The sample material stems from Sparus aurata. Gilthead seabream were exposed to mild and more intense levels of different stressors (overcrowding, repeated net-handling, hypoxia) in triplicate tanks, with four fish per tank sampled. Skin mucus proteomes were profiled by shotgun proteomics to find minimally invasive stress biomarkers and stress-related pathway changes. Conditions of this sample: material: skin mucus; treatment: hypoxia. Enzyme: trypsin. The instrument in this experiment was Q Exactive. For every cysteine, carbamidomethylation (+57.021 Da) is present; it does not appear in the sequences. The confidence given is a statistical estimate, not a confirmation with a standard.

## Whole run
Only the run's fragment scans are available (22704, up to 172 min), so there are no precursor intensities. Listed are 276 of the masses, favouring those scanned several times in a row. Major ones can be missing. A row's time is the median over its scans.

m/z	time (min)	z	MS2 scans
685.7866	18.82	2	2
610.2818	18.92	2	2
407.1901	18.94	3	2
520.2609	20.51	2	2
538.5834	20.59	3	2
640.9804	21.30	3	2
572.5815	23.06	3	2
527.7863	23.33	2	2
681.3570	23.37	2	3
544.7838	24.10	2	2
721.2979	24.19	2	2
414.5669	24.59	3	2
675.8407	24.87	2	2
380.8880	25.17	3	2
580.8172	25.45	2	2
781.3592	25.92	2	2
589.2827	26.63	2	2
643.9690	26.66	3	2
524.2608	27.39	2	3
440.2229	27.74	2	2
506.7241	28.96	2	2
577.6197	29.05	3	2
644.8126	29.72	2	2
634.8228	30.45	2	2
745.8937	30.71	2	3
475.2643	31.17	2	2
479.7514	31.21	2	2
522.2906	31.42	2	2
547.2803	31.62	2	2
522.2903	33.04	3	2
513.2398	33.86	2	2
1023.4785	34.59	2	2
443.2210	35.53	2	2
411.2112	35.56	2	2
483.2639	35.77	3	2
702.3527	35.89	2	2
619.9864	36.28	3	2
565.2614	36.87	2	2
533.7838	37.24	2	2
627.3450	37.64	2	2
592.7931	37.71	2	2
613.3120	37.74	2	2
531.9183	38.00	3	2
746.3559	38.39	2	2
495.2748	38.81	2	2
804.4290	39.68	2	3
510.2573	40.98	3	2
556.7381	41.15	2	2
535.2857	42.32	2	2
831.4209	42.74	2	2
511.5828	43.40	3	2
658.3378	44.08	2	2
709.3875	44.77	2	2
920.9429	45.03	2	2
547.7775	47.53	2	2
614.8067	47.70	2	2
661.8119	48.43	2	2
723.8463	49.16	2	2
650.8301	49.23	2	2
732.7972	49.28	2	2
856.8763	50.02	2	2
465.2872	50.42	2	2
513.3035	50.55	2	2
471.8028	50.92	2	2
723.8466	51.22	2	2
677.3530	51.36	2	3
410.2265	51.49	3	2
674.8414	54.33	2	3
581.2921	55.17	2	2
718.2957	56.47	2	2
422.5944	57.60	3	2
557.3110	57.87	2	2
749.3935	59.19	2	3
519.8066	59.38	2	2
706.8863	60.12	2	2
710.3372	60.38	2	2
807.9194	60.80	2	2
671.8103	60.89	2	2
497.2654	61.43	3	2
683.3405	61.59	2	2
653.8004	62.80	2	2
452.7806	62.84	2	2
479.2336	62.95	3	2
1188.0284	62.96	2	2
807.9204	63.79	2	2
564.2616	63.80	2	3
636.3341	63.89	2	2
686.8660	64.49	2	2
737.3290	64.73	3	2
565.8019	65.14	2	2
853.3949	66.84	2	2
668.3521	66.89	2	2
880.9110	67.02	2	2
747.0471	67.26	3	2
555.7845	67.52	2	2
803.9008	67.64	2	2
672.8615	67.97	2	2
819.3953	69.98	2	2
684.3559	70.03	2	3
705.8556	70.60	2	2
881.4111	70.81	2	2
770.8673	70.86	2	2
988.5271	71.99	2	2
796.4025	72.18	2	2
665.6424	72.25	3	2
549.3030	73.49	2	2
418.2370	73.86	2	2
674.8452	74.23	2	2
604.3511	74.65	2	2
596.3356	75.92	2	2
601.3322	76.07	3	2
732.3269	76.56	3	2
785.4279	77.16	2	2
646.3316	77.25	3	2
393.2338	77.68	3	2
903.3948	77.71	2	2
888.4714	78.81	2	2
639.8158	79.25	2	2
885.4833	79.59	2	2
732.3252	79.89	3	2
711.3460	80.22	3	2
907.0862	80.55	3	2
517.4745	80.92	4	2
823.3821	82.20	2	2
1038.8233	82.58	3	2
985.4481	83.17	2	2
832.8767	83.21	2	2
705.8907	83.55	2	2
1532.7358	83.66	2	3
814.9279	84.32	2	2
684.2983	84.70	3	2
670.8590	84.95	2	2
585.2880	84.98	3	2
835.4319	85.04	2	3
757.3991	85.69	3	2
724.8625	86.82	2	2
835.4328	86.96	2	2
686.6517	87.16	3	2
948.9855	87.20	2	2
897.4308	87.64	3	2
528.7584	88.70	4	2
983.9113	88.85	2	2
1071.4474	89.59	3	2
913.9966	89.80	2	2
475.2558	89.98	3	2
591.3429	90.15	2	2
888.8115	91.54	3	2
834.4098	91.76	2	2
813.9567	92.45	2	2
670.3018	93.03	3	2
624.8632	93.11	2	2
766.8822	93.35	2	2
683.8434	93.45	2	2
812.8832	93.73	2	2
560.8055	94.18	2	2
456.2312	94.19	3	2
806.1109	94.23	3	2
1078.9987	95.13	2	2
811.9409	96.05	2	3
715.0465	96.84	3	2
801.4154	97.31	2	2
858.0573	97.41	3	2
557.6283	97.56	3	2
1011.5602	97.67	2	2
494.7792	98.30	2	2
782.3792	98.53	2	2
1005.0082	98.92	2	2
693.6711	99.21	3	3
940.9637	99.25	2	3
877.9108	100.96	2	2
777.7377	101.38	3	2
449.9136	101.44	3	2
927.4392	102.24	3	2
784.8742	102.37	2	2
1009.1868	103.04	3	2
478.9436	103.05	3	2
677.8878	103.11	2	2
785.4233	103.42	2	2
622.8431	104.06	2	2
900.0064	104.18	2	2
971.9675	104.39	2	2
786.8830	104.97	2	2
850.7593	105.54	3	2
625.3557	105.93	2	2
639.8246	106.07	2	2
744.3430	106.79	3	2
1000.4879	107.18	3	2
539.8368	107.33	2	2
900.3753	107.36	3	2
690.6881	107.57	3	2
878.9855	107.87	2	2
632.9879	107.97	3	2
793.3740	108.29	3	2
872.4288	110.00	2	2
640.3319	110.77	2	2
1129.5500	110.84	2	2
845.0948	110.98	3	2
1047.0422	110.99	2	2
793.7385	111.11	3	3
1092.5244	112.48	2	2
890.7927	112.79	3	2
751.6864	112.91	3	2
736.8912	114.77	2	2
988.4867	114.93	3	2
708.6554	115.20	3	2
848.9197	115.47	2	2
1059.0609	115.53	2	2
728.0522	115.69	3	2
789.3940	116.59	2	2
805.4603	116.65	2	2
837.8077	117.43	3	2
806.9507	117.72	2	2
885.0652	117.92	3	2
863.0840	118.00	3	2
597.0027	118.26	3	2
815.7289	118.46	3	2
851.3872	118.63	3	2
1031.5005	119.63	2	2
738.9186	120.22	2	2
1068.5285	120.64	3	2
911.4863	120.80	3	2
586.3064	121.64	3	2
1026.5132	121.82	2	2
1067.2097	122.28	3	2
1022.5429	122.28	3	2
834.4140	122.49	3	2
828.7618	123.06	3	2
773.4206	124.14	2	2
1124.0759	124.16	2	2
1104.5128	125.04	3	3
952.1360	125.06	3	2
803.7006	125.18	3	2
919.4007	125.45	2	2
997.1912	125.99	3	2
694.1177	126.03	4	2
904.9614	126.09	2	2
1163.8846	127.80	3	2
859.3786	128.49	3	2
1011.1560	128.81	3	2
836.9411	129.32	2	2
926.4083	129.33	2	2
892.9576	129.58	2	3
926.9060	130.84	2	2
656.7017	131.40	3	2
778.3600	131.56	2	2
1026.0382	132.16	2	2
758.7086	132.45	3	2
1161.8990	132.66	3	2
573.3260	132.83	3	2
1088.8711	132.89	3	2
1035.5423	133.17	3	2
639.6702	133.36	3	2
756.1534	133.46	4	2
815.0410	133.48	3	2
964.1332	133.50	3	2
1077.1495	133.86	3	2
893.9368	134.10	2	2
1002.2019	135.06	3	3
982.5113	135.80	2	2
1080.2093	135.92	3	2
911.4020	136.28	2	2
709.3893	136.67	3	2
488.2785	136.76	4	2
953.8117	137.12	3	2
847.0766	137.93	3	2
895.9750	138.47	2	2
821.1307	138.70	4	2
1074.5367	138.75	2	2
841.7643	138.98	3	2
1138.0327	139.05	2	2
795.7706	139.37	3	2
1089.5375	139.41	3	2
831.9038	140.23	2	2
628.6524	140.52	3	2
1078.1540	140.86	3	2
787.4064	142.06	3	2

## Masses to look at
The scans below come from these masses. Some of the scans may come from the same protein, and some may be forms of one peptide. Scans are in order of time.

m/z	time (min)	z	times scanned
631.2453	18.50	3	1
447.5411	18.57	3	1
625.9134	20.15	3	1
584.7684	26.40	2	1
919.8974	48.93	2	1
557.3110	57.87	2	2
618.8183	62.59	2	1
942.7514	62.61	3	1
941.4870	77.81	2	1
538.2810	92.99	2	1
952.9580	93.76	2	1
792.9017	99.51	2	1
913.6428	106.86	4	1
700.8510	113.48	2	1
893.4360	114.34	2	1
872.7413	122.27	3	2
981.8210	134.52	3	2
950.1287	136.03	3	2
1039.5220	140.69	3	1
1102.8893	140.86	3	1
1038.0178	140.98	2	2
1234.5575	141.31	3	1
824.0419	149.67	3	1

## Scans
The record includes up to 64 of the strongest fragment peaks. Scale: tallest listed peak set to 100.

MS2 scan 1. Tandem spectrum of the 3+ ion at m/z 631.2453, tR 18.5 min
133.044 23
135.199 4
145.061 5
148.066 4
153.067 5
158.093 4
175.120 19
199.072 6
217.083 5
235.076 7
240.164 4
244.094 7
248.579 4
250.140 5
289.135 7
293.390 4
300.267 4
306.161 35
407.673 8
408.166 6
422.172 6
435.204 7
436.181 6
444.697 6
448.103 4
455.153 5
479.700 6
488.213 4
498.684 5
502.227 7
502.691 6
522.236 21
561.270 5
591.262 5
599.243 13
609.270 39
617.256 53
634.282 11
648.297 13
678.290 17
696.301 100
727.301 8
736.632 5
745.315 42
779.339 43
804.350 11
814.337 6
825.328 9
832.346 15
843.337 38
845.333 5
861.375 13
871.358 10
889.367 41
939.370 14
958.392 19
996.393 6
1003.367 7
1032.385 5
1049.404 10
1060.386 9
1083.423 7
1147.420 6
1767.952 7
Peptide call: ERDTDQSGCM[+15.9949]SSSEMR (firm, 99%)
Protein: Calpain-2 catalytic subunit (LOC115597147, A0A671YMV5)
Labelled peaks: {"y6+": 696.301, "b5+": 617.256, "y7-CH4SO+": 779.339, "b6+": 745.315, "b8+": 889.367, "y5+": 609.270, "y7+": 843.337, "y2+": 306.161, "C(cam) immonium": 133.044, "y4+": 522.236, "y1+": 175.120, "y6-H2O+": 678.290, "b7+": 832.346, "y8-CH4SO+": 939.370, "b5-H2O+": 599.243, "a8+": 861.375, "a7+": 804.350, "b9+": 1049.404, "b8-H2O+": 871.358, "y9+": 1060.386, "y7-H2O+": 825.328, "b6-H2O+": 727.301, "b7-H2O++": 407.673, "y8+": 1003.367, "b4+": 502.227, "y2-NH3+": 289.135, "int(M[+15.9949]S)": 235.076, "y3+": 435.204, "int(DQ)": 244.094, "y10-CH4SO+": 1083.423, "b7-H2O+": 814.337, "y10+": 1147.420, "y9-CH4SO+": 996.393, "int(DT-H2O)": 199.072, "y7++": 422.172, "b7-NH3++": 408.166, "b8-H2O++": 436.181, "int(SG)": 145.061, "int(DT)": 217.083, "y5-H2O+": 591.262, "int(RDTD)": 488.213, "y1-NH3+": 158.093}

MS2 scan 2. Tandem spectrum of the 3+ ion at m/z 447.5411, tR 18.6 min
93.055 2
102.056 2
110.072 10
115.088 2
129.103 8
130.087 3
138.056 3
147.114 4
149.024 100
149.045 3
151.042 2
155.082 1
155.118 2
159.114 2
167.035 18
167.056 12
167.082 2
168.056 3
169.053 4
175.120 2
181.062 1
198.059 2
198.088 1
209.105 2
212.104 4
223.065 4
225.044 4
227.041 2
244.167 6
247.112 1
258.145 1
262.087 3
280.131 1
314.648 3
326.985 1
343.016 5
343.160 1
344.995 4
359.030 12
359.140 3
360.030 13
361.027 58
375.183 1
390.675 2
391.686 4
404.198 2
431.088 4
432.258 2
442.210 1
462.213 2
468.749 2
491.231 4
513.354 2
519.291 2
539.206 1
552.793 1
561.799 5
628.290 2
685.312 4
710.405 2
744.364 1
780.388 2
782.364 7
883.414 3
Peptide call: PNM[+15.9949]VTPGHSCPK (firm, 99%)
Protein: Fructose-bisphosphate aldolase B (aldob, P53447)
Labelled peaks: {"H immonium": 110.072, "y1-H2O+": 129.103, "y7+": 782.364, "y2+": 244.167, "y1+": 147.114, "y6+": 685.312, "y7++": 391.686, "b2+": 212.104, "y4+": 491.231, "b3+": 359.140, "y5++": 314.648, "y1-NH3+": 130.087, "y8+": 883.414, "y3+": 404.198, "y5+": 628.290, "y6++": 343.160, "y8++": 442.210}

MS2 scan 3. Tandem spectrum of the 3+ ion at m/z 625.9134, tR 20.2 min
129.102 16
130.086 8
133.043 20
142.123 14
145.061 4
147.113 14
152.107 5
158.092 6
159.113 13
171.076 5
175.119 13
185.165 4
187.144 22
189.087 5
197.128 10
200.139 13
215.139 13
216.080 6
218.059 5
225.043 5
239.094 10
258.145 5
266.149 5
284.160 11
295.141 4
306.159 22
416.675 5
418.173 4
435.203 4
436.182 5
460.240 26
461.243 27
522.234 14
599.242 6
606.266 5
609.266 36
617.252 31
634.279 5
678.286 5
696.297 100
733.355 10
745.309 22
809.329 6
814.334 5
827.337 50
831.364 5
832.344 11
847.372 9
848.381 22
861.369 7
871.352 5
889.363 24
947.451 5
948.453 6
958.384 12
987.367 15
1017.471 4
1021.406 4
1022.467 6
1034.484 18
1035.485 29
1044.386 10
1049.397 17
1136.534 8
Compared with scan 1, this peptide measures about 16.00 Da lighter. Recurring here: scan 1's b8+, b9+, y1+, y2+, y3+, y4+, y5+ and y6+. Shifted by that mass: that scan's y7+ to 827.337, y8+ to 987.367, y9+ to 1044.386.
Peptide call: ERDTDQSGCMSSSEMR (firm, 99%)
Protein: Calpain-2 catalytic subunit (LOC115597147, A0A671YMV5)
Labelled peaks: {"y6+": 696.297, "y7+": 827.337, "y5+": 609.266, "b5+": 617.252, "b8+": 889.363, "y2+": 306.159, "b6+": 745.309, "C(cam) immonium": 133.043, "b9+": 1049.397, "y8+": 987.367, "y4+": 522.234, "y1+": 175.119, "b7+": 832.344, "y9+": 1044.386, "a8+": 861.369, "y7-H2O+": 809.329, "b5-H2O+": 599.242, "y1-NH3+": 158.092, "b8-H2O++": 436.182, "y6-H2O+": 678.286, "b8-H2O+": 871.352, "int(GC)": 218.059, "b7++": 416.675, "b7-H2O+": 814.334, "a9+": 1021.406, "y3+": 435.203, "int(SG)": 145.061, "y3-NH3+": 418.173}

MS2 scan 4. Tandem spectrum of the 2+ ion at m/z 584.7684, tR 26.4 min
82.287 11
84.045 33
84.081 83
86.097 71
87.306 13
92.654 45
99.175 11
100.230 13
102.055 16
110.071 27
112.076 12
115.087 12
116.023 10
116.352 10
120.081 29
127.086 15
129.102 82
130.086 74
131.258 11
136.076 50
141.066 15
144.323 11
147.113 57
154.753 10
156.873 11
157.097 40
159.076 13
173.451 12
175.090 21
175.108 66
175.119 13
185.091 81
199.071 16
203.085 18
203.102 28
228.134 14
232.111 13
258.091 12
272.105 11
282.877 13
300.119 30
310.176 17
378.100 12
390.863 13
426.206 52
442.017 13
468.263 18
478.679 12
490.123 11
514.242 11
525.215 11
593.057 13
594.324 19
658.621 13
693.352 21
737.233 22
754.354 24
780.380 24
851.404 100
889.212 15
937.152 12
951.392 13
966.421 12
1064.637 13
Peptide call: TTDPCNGIYK (firm, 99%)
Protein: SUEL-type lectin domain-containing protein (LOC115584335, A0A671TZP2)
Labelled peaks: {"y7+": 851.404, "K-NH3 immonium": 84.081, "y1-H2O+": 129.102, "b2-H2O+": 185.091, "y1-NH3+": 130.086, "L/I immonium": 86.097, "a2+": 175.108, "y1+": 147.113, "y7++": 426.206, "Y immonium": 136.076, "b3-H2O+": 300.119, "b2+": 203.102, "y6+": 754.354, "y5+": 594.324, "y2+": 310.176, "int(PC)": 258.091}

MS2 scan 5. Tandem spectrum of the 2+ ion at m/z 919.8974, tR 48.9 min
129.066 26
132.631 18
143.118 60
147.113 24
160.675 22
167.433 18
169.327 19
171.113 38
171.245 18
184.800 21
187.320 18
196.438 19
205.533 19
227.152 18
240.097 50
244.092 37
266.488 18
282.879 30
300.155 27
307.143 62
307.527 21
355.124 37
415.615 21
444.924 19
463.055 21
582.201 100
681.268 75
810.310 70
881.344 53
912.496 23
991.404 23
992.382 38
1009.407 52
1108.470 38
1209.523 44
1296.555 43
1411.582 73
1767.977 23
Peptide call: GLEQDSTVQAEVCDCK (firm, 99%)
Protein: Cadherin-1 (CDH1, A0A0E3DBY0)
Labelled peaks: {"y4+": 582.201, "y5+": 681.268, "y12+": 1411.582, "y6+": 810.310, "y2+": 307.143, "a2+": 143.118, "y7+": 881.344, "y8+": 1009.407, "y10+": 1209.523, "y11+": 1296.555, "y9+": 1108.470, "b2+": 171.113, "y8-NH3+": 992.382, "int(QD)": 244.092, "b3+": 300.155, "y1+": 147.113, "y8-H2O+": 991.404}

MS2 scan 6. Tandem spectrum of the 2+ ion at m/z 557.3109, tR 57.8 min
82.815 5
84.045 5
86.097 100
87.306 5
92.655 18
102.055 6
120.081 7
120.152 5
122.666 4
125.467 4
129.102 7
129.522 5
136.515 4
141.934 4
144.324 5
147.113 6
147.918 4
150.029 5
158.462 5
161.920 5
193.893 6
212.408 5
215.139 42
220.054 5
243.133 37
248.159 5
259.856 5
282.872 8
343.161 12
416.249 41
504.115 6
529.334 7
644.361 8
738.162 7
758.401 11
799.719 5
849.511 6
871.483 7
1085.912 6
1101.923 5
Peptide call: LEINDLPATK (firm, 99%)
Protein: 26S proteasome non-ATPase regulatory subunit 13 (PSMD13, A0A671WLZ0)
Labelled peaks: {"L/I immonium": 86.097, "a2+": 215.139, "y4+": 416.249, "b2+": 243.133, "int(IND)": 343.161, "y7+": 758.401, "y6+": 644.361, "y1-H2O+": 129.102, "y8+": 871.483, "y5+": 529.334, "E immonium": 102.055, "y1+": 147.113, "E-H2O immonium": 84.045, "y2+": 248.159}

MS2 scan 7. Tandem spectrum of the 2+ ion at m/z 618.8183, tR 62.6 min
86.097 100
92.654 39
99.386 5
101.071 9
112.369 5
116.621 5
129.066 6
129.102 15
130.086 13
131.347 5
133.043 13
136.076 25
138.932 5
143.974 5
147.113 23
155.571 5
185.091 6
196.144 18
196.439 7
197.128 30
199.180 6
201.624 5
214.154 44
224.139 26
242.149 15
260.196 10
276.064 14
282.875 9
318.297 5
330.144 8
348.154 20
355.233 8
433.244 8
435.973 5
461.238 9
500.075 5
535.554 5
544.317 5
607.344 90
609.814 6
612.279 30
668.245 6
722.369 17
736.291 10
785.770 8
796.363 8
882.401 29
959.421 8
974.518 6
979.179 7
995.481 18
Peptide call: QLICDPSYIK (firm, 99%)
Protein: Rab GDP dissociation inhibitor (GDI2, A0A671WSN2)
Labelled peaks: {"L/I immonium": 86.097, "y5+": 607.344, "a2+": 214.154, "b5-H2O+": 612.279, "y7+": 882.401, "b2-H2O+": 224.139, "Y immonium": 136.076, "y1+": 147.113, "int(PSY)": 348.154, "y8+": 995.481, "y6+": 722.369, "b2+": 242.149, "y1-H2O+": 129.102, "int(CD)": 276.064, "y1-NH3+": 130.086, "C(cam) immonium": 133.043, "y2+": 260.196, "int(PSYI)": 461.238, "a1+": 101.071, "b3+": 355.233, "int(PSY-H2O)": 330.144, "b7-H2O+": 796.363, "b8-H2O+": 959.421, "p-H2O++": 609.814, "int(PS)": 185.091}

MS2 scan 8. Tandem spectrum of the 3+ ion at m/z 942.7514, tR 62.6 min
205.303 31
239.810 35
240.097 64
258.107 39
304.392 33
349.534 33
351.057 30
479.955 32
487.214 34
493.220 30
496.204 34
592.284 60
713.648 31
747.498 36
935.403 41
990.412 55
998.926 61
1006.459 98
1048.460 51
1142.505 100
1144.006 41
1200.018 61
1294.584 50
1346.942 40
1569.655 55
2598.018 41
Peptide call: GLEQDSTVQAEVCDCKGEEVVCTGR (good, 90%)
Protein: Cadherin-1 (CDH1, A0A0E3DBY0)
Labelled peaks: {"y20++": 1142.505, "y9+": 1006.459, "int(EQ-H2O)": 240.097, "y17++": 998.926, "y21++": 1200.018, "y5+": 592.284, "y17-NH3++": 990.412, "y18++": 1048.460, "y11+": 1294.584, "int(EQ)": 258.107, "y4+": 493.220}

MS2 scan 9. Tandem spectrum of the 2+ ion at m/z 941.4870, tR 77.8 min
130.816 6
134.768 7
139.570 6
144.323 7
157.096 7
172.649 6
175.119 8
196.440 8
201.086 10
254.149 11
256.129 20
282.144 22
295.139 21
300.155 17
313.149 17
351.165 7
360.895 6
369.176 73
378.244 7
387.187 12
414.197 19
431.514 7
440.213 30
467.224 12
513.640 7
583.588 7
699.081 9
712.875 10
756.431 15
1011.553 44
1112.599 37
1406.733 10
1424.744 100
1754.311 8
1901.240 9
Peptide call: [+42.0106]-ASVSAPSQTAPSPTAALQR (good, 90%)
Protein: Staphylococcal nuclease domain-containing protein (SND1, A0A671Z3A8)
Labelled peaks: {"y14+": 1424.744, "b4-H2O+": 369.176, "y10+": 1011.553, "y11+": 1112.599, "b5-H2O+": 440.213, "b3-H2O+": 282.144, "int(PSQ-H2O)": 295.139, "int(SAP)": 256.129, "int(PSQT)": 414.197, "int(PSQ)": 313.149, "b3+": 300.155, "y7+": 756.431, "b4+": 387.187, "b2+": 201.086, "y14-H2O+": 1406.733, "y14++": 712.875, "y1+": 175.119}

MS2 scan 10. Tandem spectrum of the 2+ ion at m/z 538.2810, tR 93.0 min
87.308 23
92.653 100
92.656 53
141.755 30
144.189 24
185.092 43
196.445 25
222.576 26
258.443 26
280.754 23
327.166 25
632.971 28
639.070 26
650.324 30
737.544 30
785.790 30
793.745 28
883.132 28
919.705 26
Peptide call: [+42.0106]-AAAAVAEFQR (good, 90%)
Protein: a variant or close relative of Proteasome 26S subunit, non-ATPase 11b (PSMD11, A0A671XNT5)
Labelled peaks: {"b2+": 185.092, "y5+": 650.324, "b4+": 327.166}

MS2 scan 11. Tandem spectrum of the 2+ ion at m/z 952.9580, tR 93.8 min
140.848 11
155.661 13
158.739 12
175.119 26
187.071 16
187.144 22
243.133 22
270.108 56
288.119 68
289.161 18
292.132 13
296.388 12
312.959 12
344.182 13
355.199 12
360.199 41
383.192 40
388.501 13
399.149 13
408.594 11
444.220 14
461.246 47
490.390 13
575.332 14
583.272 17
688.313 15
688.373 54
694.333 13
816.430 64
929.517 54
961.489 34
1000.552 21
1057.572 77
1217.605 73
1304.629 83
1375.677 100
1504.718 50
Peptide call: DATLEASCGALQNLTANR (firm, 99%)
Protein: Plakophilin 1 (PKP1, A0A671YI06)
Labelled peaks: {"y13+": 1375.677, "y12+": 1304.629, "y10+": 1057.572, "y11+": 1217.605, "b3+": 288.119, "y7+": 816.430, "b3-H2O+": 270.108, "y6+": 688.373, "y8+": 929.517, "y14+": 1504.718, "y4+": 461.246, "y3+": 360.199, "b4-H2O+": 383.192, "y1+": 175.119, "int(LE)": 243.133, "y9+": 1000.552, "y2+": 289.161, "b6-H2O+": 583.272, "b2+": 187.071, "b7+": 688.313, "y4-NH3+": 444.220, "int(TLE)": 344.182}

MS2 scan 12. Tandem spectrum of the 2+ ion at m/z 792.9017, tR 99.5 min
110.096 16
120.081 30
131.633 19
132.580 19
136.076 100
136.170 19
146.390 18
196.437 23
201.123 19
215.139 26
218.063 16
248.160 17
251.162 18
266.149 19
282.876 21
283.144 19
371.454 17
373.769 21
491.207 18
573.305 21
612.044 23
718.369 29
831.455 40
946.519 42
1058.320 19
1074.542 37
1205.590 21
Peptide call: LSYFNELENINTK (good, 90%)
Protein: Conserved oligomeric Golgi complex subunit 3 (COG3, A0A671TR37)
Labelled peaks: {"Y immonium": 136.076, "y7+": 831.455, "y9+": 1074.542, "F immonium": 120.081, "y6+": 718.369, "b10-H2O+": 1205.590, "b2+": 201.123, "y2+": 248.160}

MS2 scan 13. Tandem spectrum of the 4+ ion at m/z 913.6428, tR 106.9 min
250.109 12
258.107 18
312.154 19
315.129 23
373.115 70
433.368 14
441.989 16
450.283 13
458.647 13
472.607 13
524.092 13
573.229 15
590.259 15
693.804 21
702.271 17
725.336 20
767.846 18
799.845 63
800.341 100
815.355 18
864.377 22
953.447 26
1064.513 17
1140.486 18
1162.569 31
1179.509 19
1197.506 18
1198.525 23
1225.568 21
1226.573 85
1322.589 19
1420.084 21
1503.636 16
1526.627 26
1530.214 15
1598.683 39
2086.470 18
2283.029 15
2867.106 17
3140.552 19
Peptide call: QADFQEIDDPVDCHVEQVDVDEDDICDRFK (tentative, 60%)
Protein: Calpain-2 catalytic subunit (LOC115597147, A0A671YMV5), if the peptide is right
Labelled peaks: {"y7+": 953.447, "y12+": 1526.627, "b3+": 315.129, "y5+": 725.336, "y9-H2O+": 1179.509, "int(DPV)": 312.154, "y9+": 1197.506, "b7-NH3+": 815.355, "b6-NH3+": 702.271, "b5+": 590.259, "b5-NH3+": 573.229, "y3+": 450.283}

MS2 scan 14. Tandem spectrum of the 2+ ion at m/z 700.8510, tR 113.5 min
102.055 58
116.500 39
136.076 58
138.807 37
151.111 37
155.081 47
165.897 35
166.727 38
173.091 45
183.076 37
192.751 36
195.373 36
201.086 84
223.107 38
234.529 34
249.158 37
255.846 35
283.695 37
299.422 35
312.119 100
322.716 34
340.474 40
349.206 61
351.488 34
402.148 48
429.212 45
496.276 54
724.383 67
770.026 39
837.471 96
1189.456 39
Peptide call: EAEAYLDLFTTK (good, 90%)
Protein: KH domain-containing, RNA-binding, signal transduction-associated protein 1 (KHDRBS1, A0A671TK17)
Labelled peaks: {"b3-H2O+": 312.119, "y7+": 837.471, "b2+": 201.086, "y6+": 724.383, "y3+": 349.206, "a1+": 102.055, "Y immonium": 136.076, "y4+": 496.276, "a2+": 173.091, "b2-H2O+": 183.076}

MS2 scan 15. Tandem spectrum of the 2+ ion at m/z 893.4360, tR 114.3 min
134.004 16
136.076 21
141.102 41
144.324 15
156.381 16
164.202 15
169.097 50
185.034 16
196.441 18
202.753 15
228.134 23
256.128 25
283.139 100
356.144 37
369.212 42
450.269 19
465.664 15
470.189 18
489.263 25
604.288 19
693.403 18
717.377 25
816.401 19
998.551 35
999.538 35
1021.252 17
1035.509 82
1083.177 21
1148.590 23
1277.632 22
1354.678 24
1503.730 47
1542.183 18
Peptide call: PANPEEIGNFIDDNLK (firm, 99%)
Protein: Cadherin-1 (CDH1, A0A0E3DBY0)
Labelled peaks: {"b3+": 283.139, "y9+": 1035.509, "b2+": 169.097, "y13+": 1503.730, "a2+": 141.102, "int(PEE)": 356.144, "y4+": 489.263, "y6+": 717.377, "y10+": 1148.590, "int(NL)": 228.134, "y11+": 1277.632, "y5+": 604.288, "int(NPEE)": 470.189}

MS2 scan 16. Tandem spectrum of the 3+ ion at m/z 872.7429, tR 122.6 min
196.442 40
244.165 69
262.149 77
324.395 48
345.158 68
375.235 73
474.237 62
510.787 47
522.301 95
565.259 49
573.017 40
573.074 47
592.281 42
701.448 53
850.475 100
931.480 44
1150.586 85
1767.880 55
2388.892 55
Peptide call: MVNISEQFGPTDM[+15.9949]GNESQIFISR (fair, 65%) or M[+15.9949]VNISEQFGPTDMGNESQIFISR (speculative, 25%)
Protein: Rab GDP dissociation inhibitor (GDI2, A0A671WSN2)
Labelled peaks under the best match: {"y7+": 850.475, "y4+": 522.301, "y10+": 1150.586, "y2+": 262.149, "y3+": 375.235, "b3+": 345.158}

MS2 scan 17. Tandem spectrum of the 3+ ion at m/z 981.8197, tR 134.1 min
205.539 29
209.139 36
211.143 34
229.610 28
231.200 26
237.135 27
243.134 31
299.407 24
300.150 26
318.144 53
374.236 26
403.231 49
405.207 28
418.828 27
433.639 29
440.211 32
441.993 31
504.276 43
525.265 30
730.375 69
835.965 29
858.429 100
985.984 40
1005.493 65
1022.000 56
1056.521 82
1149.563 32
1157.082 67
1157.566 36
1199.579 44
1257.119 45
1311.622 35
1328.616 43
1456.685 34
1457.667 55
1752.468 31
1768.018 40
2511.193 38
Peptide call: YGPLSNSIAAGETLIQEGHFGAPEVTER (good, 90%)
Protein: Spectrin beta chain (SPTBN2, A0A671YL46)
Labelled peaks: {"y8+": 858.429, "y20++": 1056.521, "y6+": 730.375, "y9+": 1005.493, "b3+": 318.144, "y24++": 1257.119, "y11+": 1199.579, "y4+": 504.276, "y12+": 1328.616, "int(PL)": 211.143, "y13+": 1456.685, "y3+": 405.207}

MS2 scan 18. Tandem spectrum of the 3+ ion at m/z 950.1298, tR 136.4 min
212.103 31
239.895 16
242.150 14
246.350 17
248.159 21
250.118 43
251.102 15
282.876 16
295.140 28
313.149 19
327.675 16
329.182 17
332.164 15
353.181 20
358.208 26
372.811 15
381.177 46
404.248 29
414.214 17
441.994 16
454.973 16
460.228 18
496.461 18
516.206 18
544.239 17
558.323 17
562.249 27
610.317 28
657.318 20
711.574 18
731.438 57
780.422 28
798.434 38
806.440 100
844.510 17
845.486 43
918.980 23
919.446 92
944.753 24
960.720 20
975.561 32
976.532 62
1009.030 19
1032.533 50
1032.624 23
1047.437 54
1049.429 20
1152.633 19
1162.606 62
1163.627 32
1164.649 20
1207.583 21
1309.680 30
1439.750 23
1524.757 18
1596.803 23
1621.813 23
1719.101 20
Peptide call: EVCTHFCLPPGEYLIIPSTFEPNK (tentative, 60%)
Protein: Calpain-2 catalytic subunit (LOC115597147, A0A671YMV5), if the peptide is right
Labelled peaks: {"y8+": 919.446, "b8+": 1047.437, "y9+": 1032.533, "y3+": 358.208, "y8++": 460.228}

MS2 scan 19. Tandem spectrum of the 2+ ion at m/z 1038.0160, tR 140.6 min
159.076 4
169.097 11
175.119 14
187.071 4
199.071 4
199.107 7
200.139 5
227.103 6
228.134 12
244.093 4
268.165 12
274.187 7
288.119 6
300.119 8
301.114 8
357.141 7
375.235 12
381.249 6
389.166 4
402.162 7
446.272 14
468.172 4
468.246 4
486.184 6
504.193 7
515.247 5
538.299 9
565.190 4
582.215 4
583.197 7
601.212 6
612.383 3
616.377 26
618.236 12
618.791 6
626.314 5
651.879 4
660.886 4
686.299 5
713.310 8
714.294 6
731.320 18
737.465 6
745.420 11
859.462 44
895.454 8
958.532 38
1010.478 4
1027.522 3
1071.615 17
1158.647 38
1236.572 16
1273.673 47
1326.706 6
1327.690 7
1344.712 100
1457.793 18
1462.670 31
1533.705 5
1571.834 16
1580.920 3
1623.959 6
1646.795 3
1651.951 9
Peptide call: DTTGENIADSLVNEGLATVR (firm, 99%)
Protein: Staphylococcal nuclease domain-containing protein (SND1, A0A671Z3A8)
Labelled peaks: {"y13+": 1344.712, "y12+": 1273.673, "y8+": 859.462, "y11+": 1158.647, "y9+": 958.532, "y6+": 616.377, "y14+": 1457.793, "b7+": 731.320, "y10+": 1071.615, "y15+": 1571.834, "y4+": 446.272, "y1+": 175.119, "b6+": 618.236, "y3+": 375.235, "int(NI)": 228.134, "y7+": 745.420, "b7-H2O+": 713.310, "b3-H2O+": 300.119, "int(GEN)": 301.114, "b5+": 504.193, "int(TGEN)": 402.162, "y13-NH3+": 1327.690, "b4-H2O+": 357.141, "y2+": 274.187, "int(TGE)": 288.119, "b7-NH3+": 714.294, "y13-H2O+": 1326.706, "b6-NH3+": 601.212, "b5-H2O+": 486.184, "int(NI-CO)": 200.139, "int(GE)": 187.071, "int(TG)": 159.076, "int(EN)": 244.093, "int(TTGE)": 389.166, "b2-H2O+": 199.071}

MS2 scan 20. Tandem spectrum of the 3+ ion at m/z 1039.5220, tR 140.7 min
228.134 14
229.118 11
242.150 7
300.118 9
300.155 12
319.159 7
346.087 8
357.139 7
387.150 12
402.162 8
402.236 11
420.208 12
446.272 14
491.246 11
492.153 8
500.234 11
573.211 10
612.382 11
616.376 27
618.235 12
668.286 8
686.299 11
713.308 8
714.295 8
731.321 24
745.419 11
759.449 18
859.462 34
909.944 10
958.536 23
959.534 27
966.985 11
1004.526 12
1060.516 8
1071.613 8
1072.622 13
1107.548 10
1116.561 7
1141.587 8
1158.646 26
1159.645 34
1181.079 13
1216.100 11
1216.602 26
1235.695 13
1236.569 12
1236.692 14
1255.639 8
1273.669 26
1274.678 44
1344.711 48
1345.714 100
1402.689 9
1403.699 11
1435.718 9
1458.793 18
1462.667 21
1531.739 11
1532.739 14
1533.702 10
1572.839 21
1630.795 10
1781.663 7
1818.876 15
Peptide call: EYGMVYLGKDTTGENIADSLVNEGLATVR isolated at M+1 (good, 85%)
Protein: Staphylococcal nuclease domain-containing protein (SND1, A0A671Z3A8)
Labelled peaks: {"y13+ isotope": 1345.714, "y13+": 1344.711, "y12+ isotope": 1274.678, "y11+ isotope": 1159.645, "y8+": 859.462, "y9+ isotope": 959.534, "y6+": 616.376, "y11+": 1158.646, "y12+": 1273.669, "y9+": 958.536, "y4+": 446.272, "y10+ isotope": 1072.622, "int(IAD)": 300.155, "y7+": 745.419, "y27-NH3++": 1403.699, "int(TGEN)": 402.162, "y10+": 1071.613, "int(GLA)": 242.150}

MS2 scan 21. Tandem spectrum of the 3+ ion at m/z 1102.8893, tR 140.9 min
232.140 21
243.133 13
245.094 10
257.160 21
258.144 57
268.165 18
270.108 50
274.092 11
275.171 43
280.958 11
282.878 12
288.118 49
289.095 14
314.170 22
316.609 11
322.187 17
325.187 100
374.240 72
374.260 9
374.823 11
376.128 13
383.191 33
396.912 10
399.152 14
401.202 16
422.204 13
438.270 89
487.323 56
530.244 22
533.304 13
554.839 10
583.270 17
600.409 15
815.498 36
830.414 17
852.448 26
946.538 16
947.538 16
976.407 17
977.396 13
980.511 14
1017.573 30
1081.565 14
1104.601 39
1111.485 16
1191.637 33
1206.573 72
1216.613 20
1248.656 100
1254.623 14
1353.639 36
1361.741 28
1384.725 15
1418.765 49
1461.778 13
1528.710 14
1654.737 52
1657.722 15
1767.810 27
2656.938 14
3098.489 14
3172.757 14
Peptide call: DATLEASCGALQN[+0.9840]LTANRGLGSSAMSQILVQK isolated at M+1 (tentative, 40%) or DATLEASCGALQNLTAN[+0.9840]RGLGSSAMSQILVQK isolated at M+1 (speculative, 30%) or DATLEASCGALQNLTANRGLGSSAMSQILVQK isolated at M+2 (speculative, 10%) or DATLEASCGALQ[+0.9840]NLTANRGLGSSAMSQILVQK isolated at M+1 (speculative, 10%)
Protein: Plakophilin 1 (PKP1, A0A671YI06)
Labelled peaks under the best match: {"y12+": 1248.656, "y3+": 374.240, "y2-NH3+": 258.144, "y4+": 487.323, "b3-H2O+": 270.108, "y14+": 1418.765, "b3+": 288.118, "y2+": 275.171, "y10+": 1104.601, "y7+": 815.498, "b4-H2O+": 383.191, "y11+": 1191.637, "y9+": 1017.573, "y13+": 1361.741, "b5+": 530.244, "int(LEA)": 314.170, "y2-H2O+": 257.160, "b6-H2O+": 583.270, "b10+": 976.407, "y8+ isotope": 947.538, "y8+": 946.538, "b4+": 401.202, "y5+": 600.409, "int(CGA)": 289.095, "int(LE)": 243.133, "int(ASCG)": 376.128}

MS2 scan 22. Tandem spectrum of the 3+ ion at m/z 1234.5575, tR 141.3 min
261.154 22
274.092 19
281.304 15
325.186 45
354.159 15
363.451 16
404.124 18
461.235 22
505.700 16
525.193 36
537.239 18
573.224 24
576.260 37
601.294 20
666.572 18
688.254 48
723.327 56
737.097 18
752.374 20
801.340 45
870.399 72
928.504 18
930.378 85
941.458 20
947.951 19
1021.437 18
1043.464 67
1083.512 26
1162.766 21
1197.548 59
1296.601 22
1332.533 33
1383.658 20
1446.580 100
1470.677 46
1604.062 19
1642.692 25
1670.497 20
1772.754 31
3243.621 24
Peptide call: [+42.0106]-SEEHYLELCENPVQFENASSVNNVFFDEANK (good, 90%)
Protein: Regulator of MON1-CCZ1 (RMC1, A0A671WV29)
Labelled peaks: {"b11+": 1446.580, "b7+": 930.378, "y7+": 870.399, "b8+": 1043.464, "y10+": 1197.548, "y6+": 723.327, "b5+": 688.254, "y13+": 1470.677, "int(PVQ)": 325.186, "b6+": 801.340, "y5+": 576.260, "b4+": 525.193, "b10+": 1332.533, "y9+": 1083.512, "b13+": 1642.692, "y4+": 461.235, "y11+": 1296.601, "y2+": 261.154, "int(PVQFE)": 601.294, "y12+": 1383.658, "int(CEN)": 404.124}

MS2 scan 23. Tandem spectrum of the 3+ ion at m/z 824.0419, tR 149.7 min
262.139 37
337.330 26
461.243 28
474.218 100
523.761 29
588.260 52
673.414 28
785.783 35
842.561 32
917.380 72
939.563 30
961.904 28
Peptide call: GLIDSLMSYVQSCVAEENPDDK (tentative, 60%)
Protein: Plakophilin 1 (PKP1, A0A671YI06), if the peptide is right
Labelled peaks: {"y4+": 474.218, "y8+": 917.380, "y5+": 588.260, "y2+": 262.139}

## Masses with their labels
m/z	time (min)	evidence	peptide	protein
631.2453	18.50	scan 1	ERDTDQSGCM[+15.9949]SSSEMR	Calpain-2 catalytic subunit (A0A671YMV5)
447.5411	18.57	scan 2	PNM[+15.9949]VTPGHSCPK	aldob
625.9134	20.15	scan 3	ERDTDQSGCMSSSEMR	Calpain-2 catalytic subunit (A0A671YMV5)
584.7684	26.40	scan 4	TTDPCNGIYK	SUEL-type lectin domain-containing protein (A0A671TZP2)
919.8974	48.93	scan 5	GLEQDSTVQAEVCDCK	CDH1
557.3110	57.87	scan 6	LEINDLPATK	PSMD13
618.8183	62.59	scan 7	QLICDPSYIK	GDI2
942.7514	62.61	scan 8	GLEQDSTVQAEVCDCKGEEVVCTGR	CDH1
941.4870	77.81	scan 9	[+42.0106]-ASVSAPSQTAPSPTAALQR	SND1
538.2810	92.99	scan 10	[+42.0106]-AAAAVAEFQR	a variant or close relative of PSMD11
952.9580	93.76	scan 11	DATLEASCGALQNLTANR	PKP1
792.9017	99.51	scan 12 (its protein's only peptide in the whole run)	LSYFNELENINTK	COG3 (rests on one peptide)
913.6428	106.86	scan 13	QADFQEIDDPVDCHVEQVDVDEDDICDRFK (uncertain)	Calpain-2 catalytic subunit (A0A671YMV5), if the peptide is right
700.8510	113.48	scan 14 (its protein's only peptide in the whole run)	EAEAYLDLFTTK	KHDRBS1 (rests on one peptide)
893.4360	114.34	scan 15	PANPEEIGNFIDDNLK	CDH1
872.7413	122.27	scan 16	MVNISEQFGPTDM[+15.9949]GNESQIFISR (site uncertain)	GDI2
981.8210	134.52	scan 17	YGPLSNSIAAGETLIQEGHFGAPEVTER	SPTBN2
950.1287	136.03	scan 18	EVCTHFCLPPGEYLIIPSTFEPNK (uncertain)	Calpain-2 catalytic subunit (A0A671YMV5), if the peptide is right
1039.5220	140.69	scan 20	EYGMVYLGKDTTGENIADSLVNEGLATVR isolated at M+1	SND1
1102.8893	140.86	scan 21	DATLEASCGALQN[+0.9840]LTANRGLGSSAMSQILVQK isolated at M+1 (uncertain)	PKP1
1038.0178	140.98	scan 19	DTTGENIADSLVNEGLATVR	SND1
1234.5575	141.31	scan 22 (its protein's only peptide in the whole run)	[+42.0106]-SEEHYLELCENPVQFENASSVNNVFFDEANK	RMC1 (rests on one peptide)
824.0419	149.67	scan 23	GLIDSLMSYVQSCVAEENPDDK (uncertain)	PKP1, if the peptide is right

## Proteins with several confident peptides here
- Scans 5, 8 and 15: 3 peptides of Cadherin-1 (CDH1, A0A0E3DBY0). These scans cover residues 696-720 and 820-835 of its 902 residues.
- Scans 7 and 16: 2 peptides of Rab GDP dissociation inhibitor (GDI2, A0A671WSN2). These scans cover residues 279-288 and 380-402 of its 446 residues.
- Scans 9, 19 and 20: 3 peptides of Staphylococcal nuclease domain-containing protein (SND1, A0A671Z3A8). These scans cover residues 2-20 and 107-135 of its 911 residues.
- Scans 11 and 21: 2 peptides of Plakophilin 1 (PKP1, A0A671YI06). These scans cover residues 543-574 of its 727 residues. Scan 23 may belong here too.